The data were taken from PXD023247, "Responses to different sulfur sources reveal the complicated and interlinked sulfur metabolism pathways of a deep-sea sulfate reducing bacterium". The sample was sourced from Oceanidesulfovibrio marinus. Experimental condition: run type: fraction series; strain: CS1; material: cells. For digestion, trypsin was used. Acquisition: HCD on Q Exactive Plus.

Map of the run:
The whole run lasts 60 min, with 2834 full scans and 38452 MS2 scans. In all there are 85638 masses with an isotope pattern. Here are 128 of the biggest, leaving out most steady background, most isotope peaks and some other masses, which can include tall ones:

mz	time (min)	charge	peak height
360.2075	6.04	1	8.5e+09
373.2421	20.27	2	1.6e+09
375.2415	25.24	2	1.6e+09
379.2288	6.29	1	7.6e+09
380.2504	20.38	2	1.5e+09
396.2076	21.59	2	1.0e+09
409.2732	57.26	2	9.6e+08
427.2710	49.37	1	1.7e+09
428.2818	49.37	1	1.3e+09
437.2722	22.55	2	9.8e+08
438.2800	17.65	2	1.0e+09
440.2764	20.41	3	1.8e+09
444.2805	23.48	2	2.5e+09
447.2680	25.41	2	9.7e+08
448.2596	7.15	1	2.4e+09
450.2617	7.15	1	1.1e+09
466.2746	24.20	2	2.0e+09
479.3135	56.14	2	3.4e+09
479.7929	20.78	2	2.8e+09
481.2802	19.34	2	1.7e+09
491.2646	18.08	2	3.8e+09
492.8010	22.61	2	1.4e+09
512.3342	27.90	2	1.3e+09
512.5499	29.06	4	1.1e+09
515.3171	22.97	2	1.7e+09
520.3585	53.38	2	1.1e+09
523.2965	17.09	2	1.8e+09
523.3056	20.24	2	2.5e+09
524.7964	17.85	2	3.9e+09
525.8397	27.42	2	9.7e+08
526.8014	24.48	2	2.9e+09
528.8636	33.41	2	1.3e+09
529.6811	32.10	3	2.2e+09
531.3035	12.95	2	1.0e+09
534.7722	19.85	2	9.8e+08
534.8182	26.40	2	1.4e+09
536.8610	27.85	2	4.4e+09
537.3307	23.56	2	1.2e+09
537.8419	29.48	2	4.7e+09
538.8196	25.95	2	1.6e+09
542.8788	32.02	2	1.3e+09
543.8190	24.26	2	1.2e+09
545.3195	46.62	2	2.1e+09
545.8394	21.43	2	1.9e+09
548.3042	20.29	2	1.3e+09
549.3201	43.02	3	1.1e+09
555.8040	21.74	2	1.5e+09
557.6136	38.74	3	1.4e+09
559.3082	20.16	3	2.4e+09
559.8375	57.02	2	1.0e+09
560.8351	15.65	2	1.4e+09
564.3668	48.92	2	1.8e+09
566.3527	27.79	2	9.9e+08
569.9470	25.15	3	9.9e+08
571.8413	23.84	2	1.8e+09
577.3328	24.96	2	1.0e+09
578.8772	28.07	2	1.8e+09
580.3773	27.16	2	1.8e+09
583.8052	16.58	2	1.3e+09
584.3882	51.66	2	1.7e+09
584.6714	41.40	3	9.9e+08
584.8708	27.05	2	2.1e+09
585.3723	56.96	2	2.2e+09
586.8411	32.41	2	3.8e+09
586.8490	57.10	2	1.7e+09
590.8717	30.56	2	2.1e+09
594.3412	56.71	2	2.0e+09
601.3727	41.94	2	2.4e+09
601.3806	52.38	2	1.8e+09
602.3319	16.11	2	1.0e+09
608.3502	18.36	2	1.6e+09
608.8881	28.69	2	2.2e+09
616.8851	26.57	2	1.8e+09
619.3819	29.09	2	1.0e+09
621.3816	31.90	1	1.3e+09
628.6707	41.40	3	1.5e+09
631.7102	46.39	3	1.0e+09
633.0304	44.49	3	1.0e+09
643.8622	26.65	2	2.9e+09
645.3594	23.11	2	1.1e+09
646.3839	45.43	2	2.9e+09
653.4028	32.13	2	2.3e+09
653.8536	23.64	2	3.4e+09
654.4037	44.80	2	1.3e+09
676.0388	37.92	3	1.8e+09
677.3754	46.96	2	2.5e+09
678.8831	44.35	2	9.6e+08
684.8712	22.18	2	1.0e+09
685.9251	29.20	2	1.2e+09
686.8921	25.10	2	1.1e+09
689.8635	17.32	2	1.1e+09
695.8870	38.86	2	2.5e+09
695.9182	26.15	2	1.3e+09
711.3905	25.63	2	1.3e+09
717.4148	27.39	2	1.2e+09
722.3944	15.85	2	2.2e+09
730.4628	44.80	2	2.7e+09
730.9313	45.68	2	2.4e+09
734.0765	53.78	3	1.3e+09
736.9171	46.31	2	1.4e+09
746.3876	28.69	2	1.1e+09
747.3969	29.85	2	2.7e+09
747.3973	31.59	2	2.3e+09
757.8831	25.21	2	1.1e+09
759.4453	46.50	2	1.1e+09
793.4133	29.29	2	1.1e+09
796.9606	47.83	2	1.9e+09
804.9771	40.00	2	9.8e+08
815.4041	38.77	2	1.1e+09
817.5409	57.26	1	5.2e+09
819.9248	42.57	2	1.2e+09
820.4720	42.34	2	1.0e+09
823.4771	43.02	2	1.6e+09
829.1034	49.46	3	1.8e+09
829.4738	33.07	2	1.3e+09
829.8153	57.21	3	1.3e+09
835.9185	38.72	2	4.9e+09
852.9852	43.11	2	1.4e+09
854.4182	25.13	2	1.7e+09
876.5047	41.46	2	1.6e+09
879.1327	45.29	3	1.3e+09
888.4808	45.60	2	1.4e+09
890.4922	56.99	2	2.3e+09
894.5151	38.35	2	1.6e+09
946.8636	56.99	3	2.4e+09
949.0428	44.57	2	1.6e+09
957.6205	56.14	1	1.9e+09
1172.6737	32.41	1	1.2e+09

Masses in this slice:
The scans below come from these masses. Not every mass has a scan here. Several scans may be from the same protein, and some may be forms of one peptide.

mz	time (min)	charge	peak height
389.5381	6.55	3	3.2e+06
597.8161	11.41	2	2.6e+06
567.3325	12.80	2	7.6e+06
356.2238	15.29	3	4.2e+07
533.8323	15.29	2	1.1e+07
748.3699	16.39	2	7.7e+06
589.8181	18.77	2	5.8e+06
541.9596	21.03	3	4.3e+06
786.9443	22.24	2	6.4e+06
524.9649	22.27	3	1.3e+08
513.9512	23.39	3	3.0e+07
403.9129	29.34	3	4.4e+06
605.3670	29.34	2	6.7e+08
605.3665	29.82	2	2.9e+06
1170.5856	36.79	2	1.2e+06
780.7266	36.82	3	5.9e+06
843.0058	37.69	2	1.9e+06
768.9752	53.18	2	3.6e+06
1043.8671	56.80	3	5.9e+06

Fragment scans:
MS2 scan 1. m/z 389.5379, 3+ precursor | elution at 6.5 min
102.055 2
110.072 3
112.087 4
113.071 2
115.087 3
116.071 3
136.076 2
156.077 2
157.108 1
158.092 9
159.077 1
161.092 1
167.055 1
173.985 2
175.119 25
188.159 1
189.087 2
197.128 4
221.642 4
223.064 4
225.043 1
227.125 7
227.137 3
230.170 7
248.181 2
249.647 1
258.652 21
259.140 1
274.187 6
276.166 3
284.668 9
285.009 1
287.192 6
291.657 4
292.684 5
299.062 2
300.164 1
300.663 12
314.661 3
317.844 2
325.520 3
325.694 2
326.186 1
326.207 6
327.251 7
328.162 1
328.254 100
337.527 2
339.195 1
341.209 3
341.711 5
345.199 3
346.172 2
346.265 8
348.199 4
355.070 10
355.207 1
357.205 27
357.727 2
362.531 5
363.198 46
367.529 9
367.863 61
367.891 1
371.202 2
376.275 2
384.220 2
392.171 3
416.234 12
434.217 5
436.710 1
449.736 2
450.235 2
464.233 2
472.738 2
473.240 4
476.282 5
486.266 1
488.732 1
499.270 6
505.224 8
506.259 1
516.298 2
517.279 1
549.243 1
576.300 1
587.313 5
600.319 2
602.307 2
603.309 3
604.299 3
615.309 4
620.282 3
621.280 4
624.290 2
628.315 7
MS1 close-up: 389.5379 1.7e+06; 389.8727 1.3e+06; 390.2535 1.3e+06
Assignments: nothing assigned
Ranked matches: none found

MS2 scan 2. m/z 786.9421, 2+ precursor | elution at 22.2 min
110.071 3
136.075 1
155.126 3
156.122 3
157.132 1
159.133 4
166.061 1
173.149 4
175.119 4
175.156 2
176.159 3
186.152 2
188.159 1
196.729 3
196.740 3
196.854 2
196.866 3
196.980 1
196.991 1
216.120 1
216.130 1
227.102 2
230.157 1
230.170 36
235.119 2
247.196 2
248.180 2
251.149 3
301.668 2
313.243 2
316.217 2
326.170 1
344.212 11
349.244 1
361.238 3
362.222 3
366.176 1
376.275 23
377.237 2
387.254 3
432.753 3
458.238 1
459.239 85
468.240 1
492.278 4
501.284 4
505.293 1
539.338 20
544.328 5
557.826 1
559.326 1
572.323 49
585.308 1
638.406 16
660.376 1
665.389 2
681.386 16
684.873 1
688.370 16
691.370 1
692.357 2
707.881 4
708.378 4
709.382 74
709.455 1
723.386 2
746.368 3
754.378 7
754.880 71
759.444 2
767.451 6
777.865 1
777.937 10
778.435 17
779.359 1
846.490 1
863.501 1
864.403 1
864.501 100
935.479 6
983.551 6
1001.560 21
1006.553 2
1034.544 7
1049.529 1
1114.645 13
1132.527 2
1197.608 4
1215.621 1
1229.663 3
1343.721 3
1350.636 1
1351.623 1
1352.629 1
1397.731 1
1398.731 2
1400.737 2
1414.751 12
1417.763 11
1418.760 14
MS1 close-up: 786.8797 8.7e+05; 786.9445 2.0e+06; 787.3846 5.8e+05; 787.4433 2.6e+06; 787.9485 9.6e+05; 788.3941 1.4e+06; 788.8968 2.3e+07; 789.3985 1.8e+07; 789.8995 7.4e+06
Assignments:
y(5)+: 864.50
b(2)+: 459.24
b(4)+: 709.38
b(3)+: 572.32
whole tag: 230.17
y(1)+: 376.28
y(6)+: 1001.56
y(2)+: 539.34
p-NH3++: 778.44
a(4)+: 681.39
y(3)+: 638.41
y(7)+: 1114.65
b(1)+: 344.21
p-H2O++: 777.94
b(7)+: 1034.54
b(6)+: 935.48
y(6)-H2O+: 983.55
y(4)+: 767.45
a(3)+: 544.33
y(6)++: 501.28
y(6)-H2O++: 492.28
b(8)+: 1197.61
Imm-H: 110.07
y(8)+: 1229.66
y(5)++: 432.75
int(IH): 251.15
a(1)+: 316.22
int(PE): 227.10
a(7)+: 1006.55
b(4)-NH3+: 692.36
int(HP): 235.12
int(DIH): 366.18
y(5)-H2O+: 846.49
b(6)++: 468.24
y(7)++: 557.83
int(PEV): 326.17
b(4)-H2O+: 691.37
Imm-Y: 136.08
Ranked matches: {"(tmt)-NDIHPEVYK(tmt)": "near certain"}
Source protein: Large ribosomal subunit protein bL31 (rpmE, A0A6P1ZBY8)

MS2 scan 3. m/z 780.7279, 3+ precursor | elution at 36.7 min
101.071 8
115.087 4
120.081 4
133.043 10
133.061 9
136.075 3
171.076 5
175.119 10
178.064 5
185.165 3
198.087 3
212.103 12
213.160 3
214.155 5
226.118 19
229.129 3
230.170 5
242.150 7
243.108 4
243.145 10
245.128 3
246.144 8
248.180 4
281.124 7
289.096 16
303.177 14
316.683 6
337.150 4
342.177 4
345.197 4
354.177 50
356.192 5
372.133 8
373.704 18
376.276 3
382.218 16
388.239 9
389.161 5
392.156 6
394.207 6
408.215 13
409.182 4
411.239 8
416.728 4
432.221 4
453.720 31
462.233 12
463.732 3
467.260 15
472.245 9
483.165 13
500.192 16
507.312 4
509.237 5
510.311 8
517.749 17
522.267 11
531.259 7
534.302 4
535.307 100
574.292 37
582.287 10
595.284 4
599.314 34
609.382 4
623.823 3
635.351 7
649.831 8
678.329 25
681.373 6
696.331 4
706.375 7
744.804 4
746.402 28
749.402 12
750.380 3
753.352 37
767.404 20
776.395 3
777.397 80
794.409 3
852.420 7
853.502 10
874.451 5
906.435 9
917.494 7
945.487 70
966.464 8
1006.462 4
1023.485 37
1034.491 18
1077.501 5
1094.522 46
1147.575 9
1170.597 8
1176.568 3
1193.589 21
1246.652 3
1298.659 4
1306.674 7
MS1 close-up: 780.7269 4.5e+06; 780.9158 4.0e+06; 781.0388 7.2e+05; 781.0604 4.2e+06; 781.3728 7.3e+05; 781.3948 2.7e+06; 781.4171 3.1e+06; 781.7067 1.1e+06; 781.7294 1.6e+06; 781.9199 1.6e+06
Assignments:
b(3)+: 535.31
y(11)+: 1094.52
y(7)+: 753.35
y(10)+: 1023.49
b(5)+: 746.40
y(12)+: 1193.59
b(7)+: 1034.49
int(PNC(cam)Q): 500.19
y(3)+: 303.18
y(1)+: 175.12
Imm-C(cam): 133.04
b(2)+: 388.24
b(8)+: 1147.58
b(6)+: 906.44
int(PNC(cam)): 372.13
Imm-Q: 101.07
y(9)+: 966.46
y(13)+: 1306.67
y(8)+: 852.42
whole tag: 230.17
y(11)-NH3+: 1077.50
y(10)-NH3+: 1006.46
y(5)+: 595.28
y(6)+: 696.33
y(4)+: 432.22
int(AGN): 243.11
a(3)+: 507.31
int(VAGN): 342.18
Imm-F: 120.08
y(2)-NH3+: 229.13
b(9)+: 1246.65
Imm-Y: 136.08
y(12)-NH3+: 1176.57
Ranked matches: {"(tmt)-SAFPNC(cam)QLVAGNVGTYEGAR": "near certain"}
Source protein: Inosine-5'-monophosphate dehydrogenase (guaB, A0A6P1ZEJ9)

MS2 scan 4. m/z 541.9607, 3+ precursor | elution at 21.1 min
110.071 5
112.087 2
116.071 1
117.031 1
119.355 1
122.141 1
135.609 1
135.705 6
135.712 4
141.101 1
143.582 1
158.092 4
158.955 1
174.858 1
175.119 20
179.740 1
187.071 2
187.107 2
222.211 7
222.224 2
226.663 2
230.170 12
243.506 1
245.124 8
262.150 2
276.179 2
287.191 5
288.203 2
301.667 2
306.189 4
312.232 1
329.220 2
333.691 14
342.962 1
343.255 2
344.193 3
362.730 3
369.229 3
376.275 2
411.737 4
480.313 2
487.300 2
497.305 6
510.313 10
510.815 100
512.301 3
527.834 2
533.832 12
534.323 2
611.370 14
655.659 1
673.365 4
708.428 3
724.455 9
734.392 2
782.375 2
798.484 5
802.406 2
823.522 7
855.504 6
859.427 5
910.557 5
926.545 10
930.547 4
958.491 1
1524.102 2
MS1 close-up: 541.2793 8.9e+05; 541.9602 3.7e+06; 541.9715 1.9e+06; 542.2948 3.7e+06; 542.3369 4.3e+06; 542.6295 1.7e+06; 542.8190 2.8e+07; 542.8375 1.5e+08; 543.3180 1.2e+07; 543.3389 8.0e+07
Assignments:
y(1)+: 175.12
b(4)++: 333.69
whole tag: 230.17
y(8)+: 859.43
Imm-H: 110.07
b(6)++: 411.74
y(1)-NH3+: 158.09
y(6)+: 673.37
b(3)++: 276.18
Imm-R-NH3: 112.09
b(2)+: 480.31
y(4)+: 487.30
y(2)+: 288.20
b(1)+: 343.26
y(7)+: 802.41
y(9)+: 958.49
Ranked matches: {"(tmt)-IHADVGEGEAQLR": "near certain"}
Source protein: ABC transporter (DQK91_16805, A0A6P1ZCE5)

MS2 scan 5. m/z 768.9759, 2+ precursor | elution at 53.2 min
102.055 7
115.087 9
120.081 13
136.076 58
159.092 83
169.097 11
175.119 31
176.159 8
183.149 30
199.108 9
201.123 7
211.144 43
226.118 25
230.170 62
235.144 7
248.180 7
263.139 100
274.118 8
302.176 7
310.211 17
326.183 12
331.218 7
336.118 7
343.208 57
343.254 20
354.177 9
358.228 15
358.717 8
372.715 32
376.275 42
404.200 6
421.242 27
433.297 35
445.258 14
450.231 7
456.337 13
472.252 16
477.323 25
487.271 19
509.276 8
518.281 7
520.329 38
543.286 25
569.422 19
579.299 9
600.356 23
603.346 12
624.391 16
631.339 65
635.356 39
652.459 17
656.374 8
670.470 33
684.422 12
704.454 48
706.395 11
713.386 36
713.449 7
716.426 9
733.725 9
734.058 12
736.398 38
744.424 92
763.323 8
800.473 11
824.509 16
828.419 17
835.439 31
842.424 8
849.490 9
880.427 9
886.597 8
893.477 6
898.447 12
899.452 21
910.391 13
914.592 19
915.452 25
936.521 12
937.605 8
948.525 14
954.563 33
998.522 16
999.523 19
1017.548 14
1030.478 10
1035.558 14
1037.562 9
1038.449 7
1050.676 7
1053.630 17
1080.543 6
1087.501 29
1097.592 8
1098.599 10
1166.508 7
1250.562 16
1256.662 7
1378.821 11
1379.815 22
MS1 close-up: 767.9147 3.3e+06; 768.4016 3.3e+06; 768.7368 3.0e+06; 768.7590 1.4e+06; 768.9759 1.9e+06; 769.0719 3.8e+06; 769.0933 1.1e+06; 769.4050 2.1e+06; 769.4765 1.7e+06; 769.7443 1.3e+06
Assignments:
whole tag: 230.17
y(1)+: 376.28
y(2)+: 477.32
b(3)+: 600.36
b(2)+: 487.27
y(5)+: 824.51
y(3)+: 624.39
b(1)+: 358.23
Imm-F: 120.08
b(5)+: 800.47
y(7)+: 1050.68
Imm-E: 102.06
Ranked matches: {"(tmt)-QELLSIFTK(tmt)": "very likely"}
Source protein: ABC transporter (DQK91_16805, A0A6P1ZCE5)

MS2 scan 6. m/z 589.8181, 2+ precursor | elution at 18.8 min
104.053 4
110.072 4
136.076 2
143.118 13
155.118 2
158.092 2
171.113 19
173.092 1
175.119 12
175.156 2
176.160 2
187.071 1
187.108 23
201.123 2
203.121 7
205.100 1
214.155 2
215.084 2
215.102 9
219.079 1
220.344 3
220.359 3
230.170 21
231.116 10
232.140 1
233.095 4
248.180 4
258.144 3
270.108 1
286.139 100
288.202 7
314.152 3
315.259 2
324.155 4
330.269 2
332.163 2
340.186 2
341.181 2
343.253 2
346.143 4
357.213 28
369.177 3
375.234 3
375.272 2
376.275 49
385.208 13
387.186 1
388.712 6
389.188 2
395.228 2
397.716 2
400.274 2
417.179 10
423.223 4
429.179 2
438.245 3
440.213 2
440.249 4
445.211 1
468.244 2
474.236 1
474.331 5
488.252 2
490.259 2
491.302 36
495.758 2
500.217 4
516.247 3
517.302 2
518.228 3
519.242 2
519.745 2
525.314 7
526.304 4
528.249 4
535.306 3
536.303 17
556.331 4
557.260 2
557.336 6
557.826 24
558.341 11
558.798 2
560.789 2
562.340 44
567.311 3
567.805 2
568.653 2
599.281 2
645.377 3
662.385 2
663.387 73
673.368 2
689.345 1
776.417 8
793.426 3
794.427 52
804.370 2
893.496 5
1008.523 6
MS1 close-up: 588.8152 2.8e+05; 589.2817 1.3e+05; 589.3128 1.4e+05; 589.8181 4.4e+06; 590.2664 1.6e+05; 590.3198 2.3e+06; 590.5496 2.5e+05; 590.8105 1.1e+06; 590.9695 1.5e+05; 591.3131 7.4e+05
Assignments:
b(3)+: 286.14
y(4)+: 663.39
y(5)+: 794.43
y(1)+: 376.28
y(3)+: 562.34
y(2)+: 491.30
a(4)+: 357.21
int(DV-CO): 187.11
whole tag: 230.17
b(2)+: 171.11
b(4)+: 385.21
a(2)+: 143.12
int(ADVM): 417.18
int(VM): 231.12
int(DV): 215.10
y(5)-H2O+: 776.42
int(VM-CO): 203.12
y(5)-H2O++: 388.71
y(7)+: 1008.52
y(6)+: 893.50
Imm-M: 104.05
int(DVM): 346.14
int(MT): 233.10
a(3)+: 258.14
y(4)-H2O+: 645.38
int(VMT-H2O): 314.15
y(6)-H2O++: 438.25
b(5)+: 516.25
y(7)-H2O++: 495.76
int(VMT): 332.16
a(5)+: 488.25
y(5)++: 397.72
int(MT-H2O): 215.08
b(6)-H2O+: 599.28
int(TA): 173.09
int(AD): 187.07
int(MT-CO): 205.10
Ranked matches: {"VADVMTADK(tmt)": "near certain"}
Source protein: Inosine-5'-monophosphate dehydrogenase (guaB, A0A6P1ZEJ9)

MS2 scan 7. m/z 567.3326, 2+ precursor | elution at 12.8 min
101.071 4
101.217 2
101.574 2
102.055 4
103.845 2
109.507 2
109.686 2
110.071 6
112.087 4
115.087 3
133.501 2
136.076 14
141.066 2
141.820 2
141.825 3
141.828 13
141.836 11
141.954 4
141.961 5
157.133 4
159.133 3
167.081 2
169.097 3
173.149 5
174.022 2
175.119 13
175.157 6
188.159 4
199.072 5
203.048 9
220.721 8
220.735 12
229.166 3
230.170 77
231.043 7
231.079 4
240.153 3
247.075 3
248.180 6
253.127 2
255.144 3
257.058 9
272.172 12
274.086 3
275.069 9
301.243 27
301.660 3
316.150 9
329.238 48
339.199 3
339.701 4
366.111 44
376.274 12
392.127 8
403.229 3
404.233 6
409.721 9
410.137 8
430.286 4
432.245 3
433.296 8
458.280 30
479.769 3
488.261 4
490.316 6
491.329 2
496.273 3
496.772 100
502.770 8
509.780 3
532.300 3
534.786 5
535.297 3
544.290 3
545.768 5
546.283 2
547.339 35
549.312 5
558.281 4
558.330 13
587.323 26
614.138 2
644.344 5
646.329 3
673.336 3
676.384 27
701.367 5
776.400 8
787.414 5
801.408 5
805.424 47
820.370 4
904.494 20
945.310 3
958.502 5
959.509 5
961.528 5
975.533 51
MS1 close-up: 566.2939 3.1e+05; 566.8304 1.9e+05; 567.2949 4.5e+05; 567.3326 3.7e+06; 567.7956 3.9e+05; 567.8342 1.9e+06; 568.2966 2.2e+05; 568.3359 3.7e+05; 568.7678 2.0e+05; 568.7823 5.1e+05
Assignments:
whole tag: 230.17
b(1)+: 329.24
y(6)+: 805.42
y(4)+: 547.34
b(2)+: 458.28
a(1)+: 301.24
y(5)+: 676.38
b(3)+: 587.32
p-H2O++: 558.33
y(1)+: 376.27
y(2)+: 433.30
y(3)+: 490.32
y(6)-H2O+: 787.41
b(4)+: 644.34
b(5)+: 701.37
a(2)+: 430.29
Imm-E: 102.06
Ranked matches: {"(tmt)-VEEGGGK(tmt)": "near certain"}
Source protein: Inosine-5'-monophosphate dehydrogenase (guaB, A0A6P1ZEJ9)

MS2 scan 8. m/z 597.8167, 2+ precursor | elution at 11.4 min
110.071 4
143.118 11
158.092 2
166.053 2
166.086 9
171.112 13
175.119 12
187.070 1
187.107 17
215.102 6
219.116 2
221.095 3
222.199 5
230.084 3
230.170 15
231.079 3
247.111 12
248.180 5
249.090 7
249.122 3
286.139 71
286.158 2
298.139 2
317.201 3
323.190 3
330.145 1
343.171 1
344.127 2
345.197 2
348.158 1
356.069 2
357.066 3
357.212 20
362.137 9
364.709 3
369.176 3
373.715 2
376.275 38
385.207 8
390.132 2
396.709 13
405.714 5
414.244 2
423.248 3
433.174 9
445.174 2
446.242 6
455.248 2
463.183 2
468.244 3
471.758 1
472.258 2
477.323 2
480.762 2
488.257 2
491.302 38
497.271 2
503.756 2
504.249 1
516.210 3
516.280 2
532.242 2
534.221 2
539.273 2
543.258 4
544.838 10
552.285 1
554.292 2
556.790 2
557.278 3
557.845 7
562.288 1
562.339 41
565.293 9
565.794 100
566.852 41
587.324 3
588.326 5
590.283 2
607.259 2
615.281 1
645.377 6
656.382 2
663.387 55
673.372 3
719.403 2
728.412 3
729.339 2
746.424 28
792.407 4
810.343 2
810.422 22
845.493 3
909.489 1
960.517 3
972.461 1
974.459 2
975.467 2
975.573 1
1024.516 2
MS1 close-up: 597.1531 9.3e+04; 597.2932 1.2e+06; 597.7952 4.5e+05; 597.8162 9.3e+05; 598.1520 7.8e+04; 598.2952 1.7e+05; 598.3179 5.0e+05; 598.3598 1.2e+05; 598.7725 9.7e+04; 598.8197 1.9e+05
Relative to scan 6, the neutral mass is about 16.00 Da heavier. The peaks in common include scan 6's b(2)+, b(3)+, b(4)+, y(1)+, y(2)+, y(3)+ and y(4)+. Shifted by that mass, divided by the ion's charge: scan 6's b(5)+ to 532.24, y(5)+ to 810.42, y(5)++ to 405.71, y(6)+ to 909.49, y(7)+ to 1024.52.
Assignments:
b(3)+: 286.14
y(4)+: 663.39
y(3)+: 562.34
y(2)+: 491.30
y(1)+: 376.28
y(5)-CH4SO+: 746.42
y(5)+: 810.42
a(4)+: 357.21
int(DV-CO): 187.11
whole tag: 230.17
y(5)-H2O++: 396.71
b(2)+: 171.11
int(VM(ox)): 247.11
a(2)+: 143.12
int(ADVM(ox)): 433.17
int(DVM(ox)): 362.14
b(4)+: 385.21
int(M(ox)T): 249.09
int(DV): 215.10
y(6)-H2O++: 446.24
y(4)-H2O+: 645.38
y(5)++: 405.71
y(5)-H2O+: 792.41
int(M(ox)T-H2O): 231.08
b(5)-CH4SO+: 468.24
y(6)-CH4SO++: 423.25
y(4)-H2O++: 323.19
int(M(ox)T-CO): 221.10
y(7)-CH4SO+: 960.52
y(6)-CH4SO+: 845.49
y(6)++: 455.25
y(7)-H2O++: 503.76
int(VM(ox)-CO): 219.12
b(5)+: 532.24
y(8)-H2O++: 539.27
int(DVM(ox)T): 463.18
y(7)+: 1024.52
y(5)-CH4SO++: 373.72
y(7)-NH3++: 504.25
y(6)+: 909.49
b(6)-H2O+: 615.28
int(AD): 187.07
int(VM(ox)T-H2O): 330.15
int(VM(ox)T): 348.16
Ranked matches: {"VADVM(ox)TADK(tmt)": "near certain"}
Source protein: Inosine-5'-monophosphate dehydrogenase (guaB, A0A6P1ZEJ9)

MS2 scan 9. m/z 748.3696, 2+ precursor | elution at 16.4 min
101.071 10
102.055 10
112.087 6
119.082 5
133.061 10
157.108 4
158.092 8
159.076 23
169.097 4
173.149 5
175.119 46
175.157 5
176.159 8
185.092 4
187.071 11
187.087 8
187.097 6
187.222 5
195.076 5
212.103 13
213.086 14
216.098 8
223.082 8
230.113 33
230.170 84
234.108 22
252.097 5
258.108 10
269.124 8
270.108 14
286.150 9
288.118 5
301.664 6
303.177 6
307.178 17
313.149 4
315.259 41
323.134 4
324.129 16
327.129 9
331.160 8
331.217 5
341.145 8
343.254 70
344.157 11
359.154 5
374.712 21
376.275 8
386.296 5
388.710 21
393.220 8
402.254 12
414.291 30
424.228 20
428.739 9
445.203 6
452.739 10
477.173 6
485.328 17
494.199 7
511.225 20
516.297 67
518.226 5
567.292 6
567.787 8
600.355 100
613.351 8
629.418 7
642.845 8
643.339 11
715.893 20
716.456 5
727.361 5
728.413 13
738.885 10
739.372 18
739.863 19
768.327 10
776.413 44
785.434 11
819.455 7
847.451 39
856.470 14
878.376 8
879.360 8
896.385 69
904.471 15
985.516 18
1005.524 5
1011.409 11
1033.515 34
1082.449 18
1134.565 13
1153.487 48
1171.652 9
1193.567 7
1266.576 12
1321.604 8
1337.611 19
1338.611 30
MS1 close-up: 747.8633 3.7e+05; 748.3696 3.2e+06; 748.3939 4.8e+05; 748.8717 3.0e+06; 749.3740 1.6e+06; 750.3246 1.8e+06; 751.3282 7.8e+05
Assignments:
whole tag: 230.17
b(3)+: 516.30
b(5)+: 776.41
b(6)+: 847.45
b(8)+: 1033.52
y(3)+: 234.11
b(7)+: 904.47
int(GET-H2O): 270.11
b(9)+: 1134.57
b(2)+: 402.25
y(4)-H2O+: 344.16
Imm-E: 102.06
int(AGE): 258.11
Imm-Q: 101.07
y(2)+: 133.06
int(TQT): 331.16
b(4)+: 613.35
int(ETQ-H2O): 341.15
y(3)-H2O+: 216.10
a(6)+: 819.46
y(5)-H2O+: 445.20
int(GET): 288.12
b(1)+: 331.22
int(PYAGE): 518.23
int(ETQ): 359.15
a(8)+: 1005.52
int(TQT-H2O): 313.15
Ranked matches: {"(tmt)-TANPYAGETQTGG": "near certain"}
Source protein: D-alanyl-D-alanine carboxypeptidase (DQK91_17380, A0A6P1ZC24)

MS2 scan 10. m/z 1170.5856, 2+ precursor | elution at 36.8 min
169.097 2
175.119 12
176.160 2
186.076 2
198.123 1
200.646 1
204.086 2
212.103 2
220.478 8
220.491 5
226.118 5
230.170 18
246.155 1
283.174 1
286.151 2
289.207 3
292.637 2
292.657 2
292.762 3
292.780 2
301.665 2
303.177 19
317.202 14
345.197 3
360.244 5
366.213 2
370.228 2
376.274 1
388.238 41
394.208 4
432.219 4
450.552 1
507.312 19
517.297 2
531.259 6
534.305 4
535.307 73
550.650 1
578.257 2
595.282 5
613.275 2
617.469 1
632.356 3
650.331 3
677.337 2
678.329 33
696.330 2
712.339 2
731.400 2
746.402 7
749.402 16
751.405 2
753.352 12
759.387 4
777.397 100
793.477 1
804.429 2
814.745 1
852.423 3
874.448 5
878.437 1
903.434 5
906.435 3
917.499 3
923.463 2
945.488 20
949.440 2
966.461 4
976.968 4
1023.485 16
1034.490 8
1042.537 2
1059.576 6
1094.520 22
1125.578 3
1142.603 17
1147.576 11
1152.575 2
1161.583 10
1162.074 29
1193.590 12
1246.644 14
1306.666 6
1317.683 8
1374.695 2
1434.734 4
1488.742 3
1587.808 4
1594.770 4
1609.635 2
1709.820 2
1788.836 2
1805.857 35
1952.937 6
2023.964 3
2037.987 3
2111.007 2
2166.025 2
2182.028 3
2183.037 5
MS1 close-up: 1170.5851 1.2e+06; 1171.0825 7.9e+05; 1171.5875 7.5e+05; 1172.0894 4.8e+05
The same neutral mass as scan 3, at another charge and at about the same time. Recurring here: that scan's y(6)+, y(7)+, y(8)+, y(9)+, y(10)+, y(11)+, y(12)+ and y(13)+.
Assignments:
b(3)+: 535.31
b(2)+: 388.24
y(17)+: 1805.86
p-NH3++: 1162.07
y(11)+: 1094.52
y(3)+: 303.18
a(3)+: 507.31
whole tag: 230.17
y(10)+: 1023.49
b(1)+: 317.20
b(9)+: 1246.64
y(7)+: 753.35
y(1)+: 175.12
y(12)+: 1193.59
b(8)+: 1147.58
p-H2O++: 1161.58
b(10)+: 1317.68
b(7)+: 1034.49
b(5)+: 746.40
y(13)+: 1306.67
y(18)+: 1952.94
a(2)+: 360.24
y(5)+: 595.28
y(17)++: 903.43
y(15)+: 1594.77
y(9)+: 966.46
y(4)+: 432.22
y(18)++: 976.97
b(13)+: 1587.81
y(14)+: 1434.73
y(19)+: 2023.96
b(6)+: 906.44
y(8)+: 852.42
b(12)+: 1488.74
b(17)+: 2037.99
a(1)+: 289.21
b(4)+: 632.36
b(2)-H2O+: 370.23
y(6)+: 696.33
int(PNC(cam)QL): 613.28
y(9)-NH3+: 949.44
b(11)+: 1374.70
int(PN): 212.10
y(3)-NH3+: 286.15
y(17)-NH3+: 1788.84
y(5)-NH3+: 578.26
int(PNC(cam)QLV): 712.34
b(3)-H2O+: 517.30
a(6)+: 878.44
y(2)+: 246.16
Ranked matches: {"(tmt)-SAFPNC(cam)QLVAGNVGTYEGAR": "near certain"}
Source protein: Inosine-5'-monophosphate dehydrogenase (guaB, A0A6P1ZEJ9)

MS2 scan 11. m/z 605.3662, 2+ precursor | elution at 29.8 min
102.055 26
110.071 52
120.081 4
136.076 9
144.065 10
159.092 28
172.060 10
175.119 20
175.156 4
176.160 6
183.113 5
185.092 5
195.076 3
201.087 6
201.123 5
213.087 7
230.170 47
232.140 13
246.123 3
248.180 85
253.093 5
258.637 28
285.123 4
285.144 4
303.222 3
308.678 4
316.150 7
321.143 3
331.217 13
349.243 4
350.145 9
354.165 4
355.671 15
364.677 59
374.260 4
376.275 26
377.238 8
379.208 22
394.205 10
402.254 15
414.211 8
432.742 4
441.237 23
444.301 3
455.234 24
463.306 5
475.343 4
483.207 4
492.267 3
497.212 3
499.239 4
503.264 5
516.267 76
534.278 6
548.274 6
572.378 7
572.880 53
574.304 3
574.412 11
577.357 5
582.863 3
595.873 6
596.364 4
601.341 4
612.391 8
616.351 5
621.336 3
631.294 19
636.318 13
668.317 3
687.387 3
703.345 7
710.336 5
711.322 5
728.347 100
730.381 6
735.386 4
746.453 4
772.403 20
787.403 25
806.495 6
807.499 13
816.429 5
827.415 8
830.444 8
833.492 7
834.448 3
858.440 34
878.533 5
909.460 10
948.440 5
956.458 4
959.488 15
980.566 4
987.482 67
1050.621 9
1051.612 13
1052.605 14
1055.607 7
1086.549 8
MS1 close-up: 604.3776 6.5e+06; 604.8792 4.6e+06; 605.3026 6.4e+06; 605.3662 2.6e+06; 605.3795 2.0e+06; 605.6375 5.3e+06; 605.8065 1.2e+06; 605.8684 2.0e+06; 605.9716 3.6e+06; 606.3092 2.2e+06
Assignments:
whole tag: 230.17
y(1)+: 376.28
b(4)+: 636.32
y(3)+: 574.41
b(1)+: 377.24
y(6)+: 833.49
p-H2O++: 596.36
Imm-F: 120.08
y(2)+: 475.34
y(5)+: 746.45
b(5)+: 735.39
a(1)+: 349.24
b(6)+: 834.45
Ranked matches: {"(tmt)-FSGDVVK(tmt)": "very likely"}
Source protein: Inosine-5'-monophosphate dehydrogenase (guaB, A0A6P1ZEJ9)

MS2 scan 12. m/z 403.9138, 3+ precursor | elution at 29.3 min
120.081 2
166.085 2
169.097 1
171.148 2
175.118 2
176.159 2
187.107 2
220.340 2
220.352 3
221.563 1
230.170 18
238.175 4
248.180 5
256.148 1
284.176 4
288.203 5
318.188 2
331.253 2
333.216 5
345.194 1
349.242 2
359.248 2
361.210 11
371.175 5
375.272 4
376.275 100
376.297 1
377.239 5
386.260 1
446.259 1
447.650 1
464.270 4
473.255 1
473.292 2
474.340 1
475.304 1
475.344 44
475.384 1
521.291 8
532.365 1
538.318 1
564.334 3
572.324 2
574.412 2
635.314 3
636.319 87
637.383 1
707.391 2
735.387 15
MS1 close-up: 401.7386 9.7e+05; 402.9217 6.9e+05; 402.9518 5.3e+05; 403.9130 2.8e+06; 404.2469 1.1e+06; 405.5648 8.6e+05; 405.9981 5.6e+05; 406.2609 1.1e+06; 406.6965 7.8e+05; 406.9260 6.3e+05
The same neutral mass as scan 11, in a different charge state and at about the same time. Shared peaks include scan 11's b(1)+, b(4)+, b(5)+, y(1)+, y(2)+ and y(3)+.
Assignments:
y(1)+: 376.28
b(4)+: 636.32
y(2)+: 475.34
whole tag: 230.17
b(5)+: 735.39
b(3)+: 521.29
b(1)+: 377.24
y(2)++: 238.18
b(2)+: 464.27
a(5)+: 707.39
Imm-F: 120.08
y(1)-NH3+: 359.25
y(3)+: 574.41
a(1)+: 349.24
b(2)-H2O+: 446.26
Ranked matches: {"(tmt)-FSGDVVK(tmt)": "near certain"}
Source protein: Inosine-5'-monophosphate dehydrogenase (guaB, A0A6P1ZEJ9)

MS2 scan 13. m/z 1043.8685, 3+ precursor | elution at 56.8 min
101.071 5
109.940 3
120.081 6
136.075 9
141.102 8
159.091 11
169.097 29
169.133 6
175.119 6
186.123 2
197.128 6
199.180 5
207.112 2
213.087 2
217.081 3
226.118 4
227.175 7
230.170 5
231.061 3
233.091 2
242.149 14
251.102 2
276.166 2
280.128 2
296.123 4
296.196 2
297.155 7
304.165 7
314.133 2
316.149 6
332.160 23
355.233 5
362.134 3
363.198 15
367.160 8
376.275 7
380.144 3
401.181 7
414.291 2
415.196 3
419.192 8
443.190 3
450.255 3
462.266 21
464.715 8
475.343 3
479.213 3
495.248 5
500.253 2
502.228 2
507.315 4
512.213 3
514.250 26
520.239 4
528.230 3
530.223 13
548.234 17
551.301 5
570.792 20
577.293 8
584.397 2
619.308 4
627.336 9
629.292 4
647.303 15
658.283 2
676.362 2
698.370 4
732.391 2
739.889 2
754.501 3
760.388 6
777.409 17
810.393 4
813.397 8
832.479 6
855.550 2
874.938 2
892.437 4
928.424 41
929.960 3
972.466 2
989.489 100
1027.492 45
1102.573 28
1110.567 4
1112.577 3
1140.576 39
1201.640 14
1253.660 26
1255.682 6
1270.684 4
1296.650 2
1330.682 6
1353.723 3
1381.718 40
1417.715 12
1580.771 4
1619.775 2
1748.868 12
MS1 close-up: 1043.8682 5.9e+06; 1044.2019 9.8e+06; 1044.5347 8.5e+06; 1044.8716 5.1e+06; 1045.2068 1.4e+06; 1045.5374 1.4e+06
Assignments:
y(9)+: 989.49
b(7)+: 1027.49
b(6)+: 928.42
b(10)+: 1381.72
b(8)+: 1140.58
int(PA): 169.10
y(10)+: 1102.57
b(9)+: 1253.66
int(PAY): 332.16
y(4)+: 462.27
y(7)+: 777.41
int(PAYSE): 548.23
y(3)+: 363.20
int(PAYSEV): 647.30
y(11)+: 1201.64
int(LQ): 242.15
y(16)+: 1748.87
y(13)+: 1417.72
Imm-Y: 136.08
y(5)+: 577.29
int(PA-CO): 141.10
int(PAYS): 419.19
b(5)+: 813.40
int(LL): 227.18
int(QPA): 297.16
y(1)+: 175.12
y(7)-NH3+: 760.39
int(SEV): 316.15
y(12)+: 1330.68
Imm-F: 120.08
int(LL-CO): 199.18
int(LLQ): 355.23
b(3)+: 551.30
Imm-Q: 101.07
y(9)++: 495.25
whole tag: 230.17
b(4)+: 698.37
int(QP): 226.12
y(8)+: 892.44
y(14)+: 1580.77
int(PDT-H2O): 296.12
int(SE): 217.08
a(10)+: 1353.72
int(YSE-H2O): 362.13
int(YSE): 380.14
y(17)-H2O++: 929.96
a(8)+: 1112.58
int(DD): 231.06
int(PDTVD): 528.23
b(2)+: 450.26
int(YSEV): 479.21
int(YS): 251.10
y(2)+: 276.17
int(PDT): 314.13
y(6)+: 676.36
y(9)-NH3+: 972.47
y(16)++: 874.94
int(PD): 213.09
int(YS-H2O): 233.09
Ranked matches: {"(tmt)-GYTFDDVLLQPAYSEVLPDTVDVSTR": "near certain"}
Source protein: Inosine-5'-monophosphate dehydrogenase (guaB, A0A6P1ZEJ9)

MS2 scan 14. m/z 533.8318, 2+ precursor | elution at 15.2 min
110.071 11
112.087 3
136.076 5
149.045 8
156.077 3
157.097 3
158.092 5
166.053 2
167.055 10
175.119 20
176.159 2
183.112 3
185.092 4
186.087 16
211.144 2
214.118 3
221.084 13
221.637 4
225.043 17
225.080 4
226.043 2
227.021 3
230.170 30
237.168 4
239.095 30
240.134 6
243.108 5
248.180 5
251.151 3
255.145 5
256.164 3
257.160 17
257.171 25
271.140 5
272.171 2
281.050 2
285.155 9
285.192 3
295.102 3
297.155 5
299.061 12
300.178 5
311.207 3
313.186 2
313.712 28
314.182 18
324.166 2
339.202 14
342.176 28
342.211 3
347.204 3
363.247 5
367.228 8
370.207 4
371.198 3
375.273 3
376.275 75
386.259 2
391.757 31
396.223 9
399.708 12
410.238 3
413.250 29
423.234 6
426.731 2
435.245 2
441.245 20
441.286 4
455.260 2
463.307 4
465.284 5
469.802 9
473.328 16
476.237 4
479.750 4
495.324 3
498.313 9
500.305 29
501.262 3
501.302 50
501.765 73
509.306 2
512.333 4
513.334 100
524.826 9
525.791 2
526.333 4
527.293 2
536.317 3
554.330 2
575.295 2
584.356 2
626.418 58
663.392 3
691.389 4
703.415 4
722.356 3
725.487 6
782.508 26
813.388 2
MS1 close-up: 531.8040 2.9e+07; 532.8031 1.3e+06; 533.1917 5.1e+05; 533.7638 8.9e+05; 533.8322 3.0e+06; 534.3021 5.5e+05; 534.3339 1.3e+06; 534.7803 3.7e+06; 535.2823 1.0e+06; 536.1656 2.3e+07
Assignments:
y(2)+: 513.33
y(1)+: 376.28
y(3)+: 626.42
y(5)++: 391.76
whole tag: 230.17
a(6)+: 413.25
b(5)+: 342.18
y(5)+: 782.51
b(6)+: 441.25
a(5)+: 314.18
a(4)+: 257.16
b(3)+: 186.09
Imm-H: 110.07
y(7)++: 469.80
p-H2O++: 524.83
y(8)++: 498.31
b(4)+: 285.16
y(4)+: 725.49
b(6)-H2O+: 423.23
y(4)++: 363.25
int(GGVG): 271.14
a(3)+: 158.09
b(8)+: 691.39
a(7)+: 526.33
b(7)-H2O+: 536.32
int(GGV): 214.12
int(IH): 251.15
int(VGV): 256.16
y(2)-H2O+: 495.32
int(GV): 157.10
a(8)+: 663.39
int(GVGV): 313.19
b(7)+: 554.33
b(5)-H2O+: 324.17
Ranked matches: {"AGGVGVIHK(tmt)": "near certain"}
Source protein: Inosine-5'-monophosphate dehydrogenase (guaB, A0A6P1ZEJ9)

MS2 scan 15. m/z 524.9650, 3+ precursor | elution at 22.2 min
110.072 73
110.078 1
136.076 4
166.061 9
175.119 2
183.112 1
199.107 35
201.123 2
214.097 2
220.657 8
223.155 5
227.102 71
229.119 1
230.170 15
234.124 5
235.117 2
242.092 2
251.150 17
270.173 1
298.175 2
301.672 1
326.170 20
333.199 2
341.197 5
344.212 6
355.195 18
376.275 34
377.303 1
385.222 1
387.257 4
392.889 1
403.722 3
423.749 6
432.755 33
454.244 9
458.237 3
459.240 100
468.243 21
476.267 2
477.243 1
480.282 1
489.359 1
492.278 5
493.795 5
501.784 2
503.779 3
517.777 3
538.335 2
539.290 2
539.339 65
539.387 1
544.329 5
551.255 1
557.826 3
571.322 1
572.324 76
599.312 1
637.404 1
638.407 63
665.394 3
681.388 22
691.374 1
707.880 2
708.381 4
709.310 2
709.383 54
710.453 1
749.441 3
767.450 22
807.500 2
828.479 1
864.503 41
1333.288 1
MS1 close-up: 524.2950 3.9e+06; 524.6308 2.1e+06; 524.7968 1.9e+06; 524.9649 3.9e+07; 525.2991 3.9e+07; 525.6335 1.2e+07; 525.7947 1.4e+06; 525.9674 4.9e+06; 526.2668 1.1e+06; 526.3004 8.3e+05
Same neutral mass as scan 2, in a different charge state and at about the same time. The peaks in common include that scan's b(6)++, y(1)+, y(2)+, y(3)+, y(4)+, y(5)+, y(5)++ and y(7)++.
Assignments:
b(2)+: 459.24
b(3)+: 572.32
Imm-H: 110.07
int(PE): 227.10
y(2)+: 539.34
y(3)+: 638.41
b(4)+: 709.38
y(5)+: 864.50
int(PE-CO): 199.11
y(1)+: 376.28
y(5)++: 432.76
a(4)+: 681.39
y(4)+: 767.45
b(6)++: 468.24
int(PEV): 326.17
b(4)++: 355.20
int(IH): 251.15
whole tag: 230.17
y(5)-H2O++: 423.75
b(1)+: 344.21
a(3)+: 544.33
int(IH-CO): 223.16
y(6)-H2O++: 492.28
Imm-Y: 136.08
b(7)++: 517.78
y(4)-H2O+: 749.44
y(7)++: 557.83
b(5)++: 403.72
int(HP): 235.12
int(DI-CO): 201.12
y(2)++: 270.17
b(4)-H2O+: 691.37
b(8)++: 599.31
int(DI): 229.12
int(IHPE): 477.24
Ranked matches: {"(tmt)-NDIHPEVYK(tmt)": "near certain"}
Source protein: Large ribosomal subunit protein bL31 (rpmE, A0A6P1ZBY8)

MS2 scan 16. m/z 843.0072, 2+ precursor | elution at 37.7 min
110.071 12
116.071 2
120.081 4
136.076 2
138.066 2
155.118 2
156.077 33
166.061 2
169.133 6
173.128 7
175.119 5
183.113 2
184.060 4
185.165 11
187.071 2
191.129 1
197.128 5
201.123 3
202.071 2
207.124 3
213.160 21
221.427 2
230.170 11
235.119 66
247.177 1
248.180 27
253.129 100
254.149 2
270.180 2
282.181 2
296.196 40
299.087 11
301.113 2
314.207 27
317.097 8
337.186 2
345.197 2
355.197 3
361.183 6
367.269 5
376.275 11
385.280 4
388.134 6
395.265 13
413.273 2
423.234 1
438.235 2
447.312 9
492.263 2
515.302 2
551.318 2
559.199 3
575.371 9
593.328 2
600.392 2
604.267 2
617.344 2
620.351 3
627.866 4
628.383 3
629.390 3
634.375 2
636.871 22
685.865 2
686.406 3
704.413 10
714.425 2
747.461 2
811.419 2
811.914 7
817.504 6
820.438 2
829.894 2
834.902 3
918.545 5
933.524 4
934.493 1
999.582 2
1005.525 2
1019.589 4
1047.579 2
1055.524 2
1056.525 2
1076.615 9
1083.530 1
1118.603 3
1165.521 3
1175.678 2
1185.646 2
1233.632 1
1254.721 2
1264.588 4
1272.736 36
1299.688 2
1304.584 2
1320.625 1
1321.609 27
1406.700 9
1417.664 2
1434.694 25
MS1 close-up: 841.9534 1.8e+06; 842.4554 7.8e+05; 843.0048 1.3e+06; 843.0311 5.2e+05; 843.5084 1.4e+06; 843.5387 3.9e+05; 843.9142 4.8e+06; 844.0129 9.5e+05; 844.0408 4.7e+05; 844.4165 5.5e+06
Assignments:
b(3)-H2O+: 296.20
y(10)+: 1272.74
b(3)+: 314.21
y(10)++: 636.87
b(2)+: 213.16
b(4)-H2O+: 395.27
whole tag: 230.17
y(1)+: 376.28
a(2)+: 185.17
y(4)+: 704.41
y(8)+: 1076.62
y(3)+: 575.37
y(2)+: 447.31
y(5)+: 817.50
y(6)+: 918.55
y(7)+: 1019.59
a(4)+: 385.28
y(10)-H2O++: 627.87
int(PVGT): 355.20
y(11)++: 686.41
y(10)-H2O+: 1254.72
int(PVG): 254.15
b(4)+: 413.27
y(9)+: 1175.68
Ranked matches: {"LVTVPVGTTLEQAK(tmt)": "near certain"}
Source protein: Inosine-5'-monophosphate dehydrogenase (guaB, A0A6P1ZEJ9)

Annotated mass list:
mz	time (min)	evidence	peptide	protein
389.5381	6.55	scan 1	unknown	-
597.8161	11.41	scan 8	VADVM(ox)TADK(tmt)	guaB
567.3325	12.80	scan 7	(tmt)-VEEGGGK(tmt)	guaB
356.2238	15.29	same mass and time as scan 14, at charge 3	AGGVGVIHK(tmt)	guaB
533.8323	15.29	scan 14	AGGVGVIHK(tmt)	guaB
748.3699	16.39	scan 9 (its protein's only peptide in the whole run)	(tmt)-TANPYAGETQTGG	D-alanyl-D-alanine carboxypeptidase (A0A6P1ZC24) (rests on one peptide)
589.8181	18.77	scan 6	VADVMTADK(tmt)	guaB
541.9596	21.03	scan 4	(tmt)-IHADVGEGEAQLR	ABC transporter (A0A6P1ZCE5)
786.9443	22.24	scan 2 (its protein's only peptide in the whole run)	(tmt)-NDIHPEVYK(tmt)	rpmE (rests on one peptide)
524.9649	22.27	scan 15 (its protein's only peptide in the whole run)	(tmt)-NDIHPEVYK(tmt)	rpmE (rests on one peptide)
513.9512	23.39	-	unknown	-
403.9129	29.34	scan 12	(tmt)-FSGDVVK(tmt)	guaB
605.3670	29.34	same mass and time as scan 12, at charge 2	(tmt)-FSGDVVK(tmt)	guaB
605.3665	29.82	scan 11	(tmt)-FSGDVVK(tmt)	guaB
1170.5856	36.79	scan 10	(tmt)-SAFPNC(cam)QLVAGNVGTYEGAR	guaB
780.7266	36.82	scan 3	(tmt)-SAFPNC(cam)QLVAGNVGTYEGAR	guaB
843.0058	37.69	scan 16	LVTVPVGTTLEQAK(tmt)	guaB
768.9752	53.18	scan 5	(tmt)-QELLSIFTK(tmt)	ABC transporter (A0A6P1ZCE5)
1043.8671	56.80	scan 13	(tmt)-GYTFDDVLLQPAYSEVLPDTVDVSTR	guaB

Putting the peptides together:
- Scans 3, 6, 7, 8, 10, 11, 12, 13, 14 and 16: 7 peptides of Inosine-5'-monophosphate dehydrogenase (guaB, A0A6P1ZEJ9). These scans cover residues 8-33, 64-72, 148-170, 264-283, 341-347 and 405-411 of its 489 residues.
- Scans 4 and 5: 2 peptides of ABC transporter (DQK91_16805, A0A6P1ZCE5). These scans cover residues 172-180 and 240-252 of its 358 residues.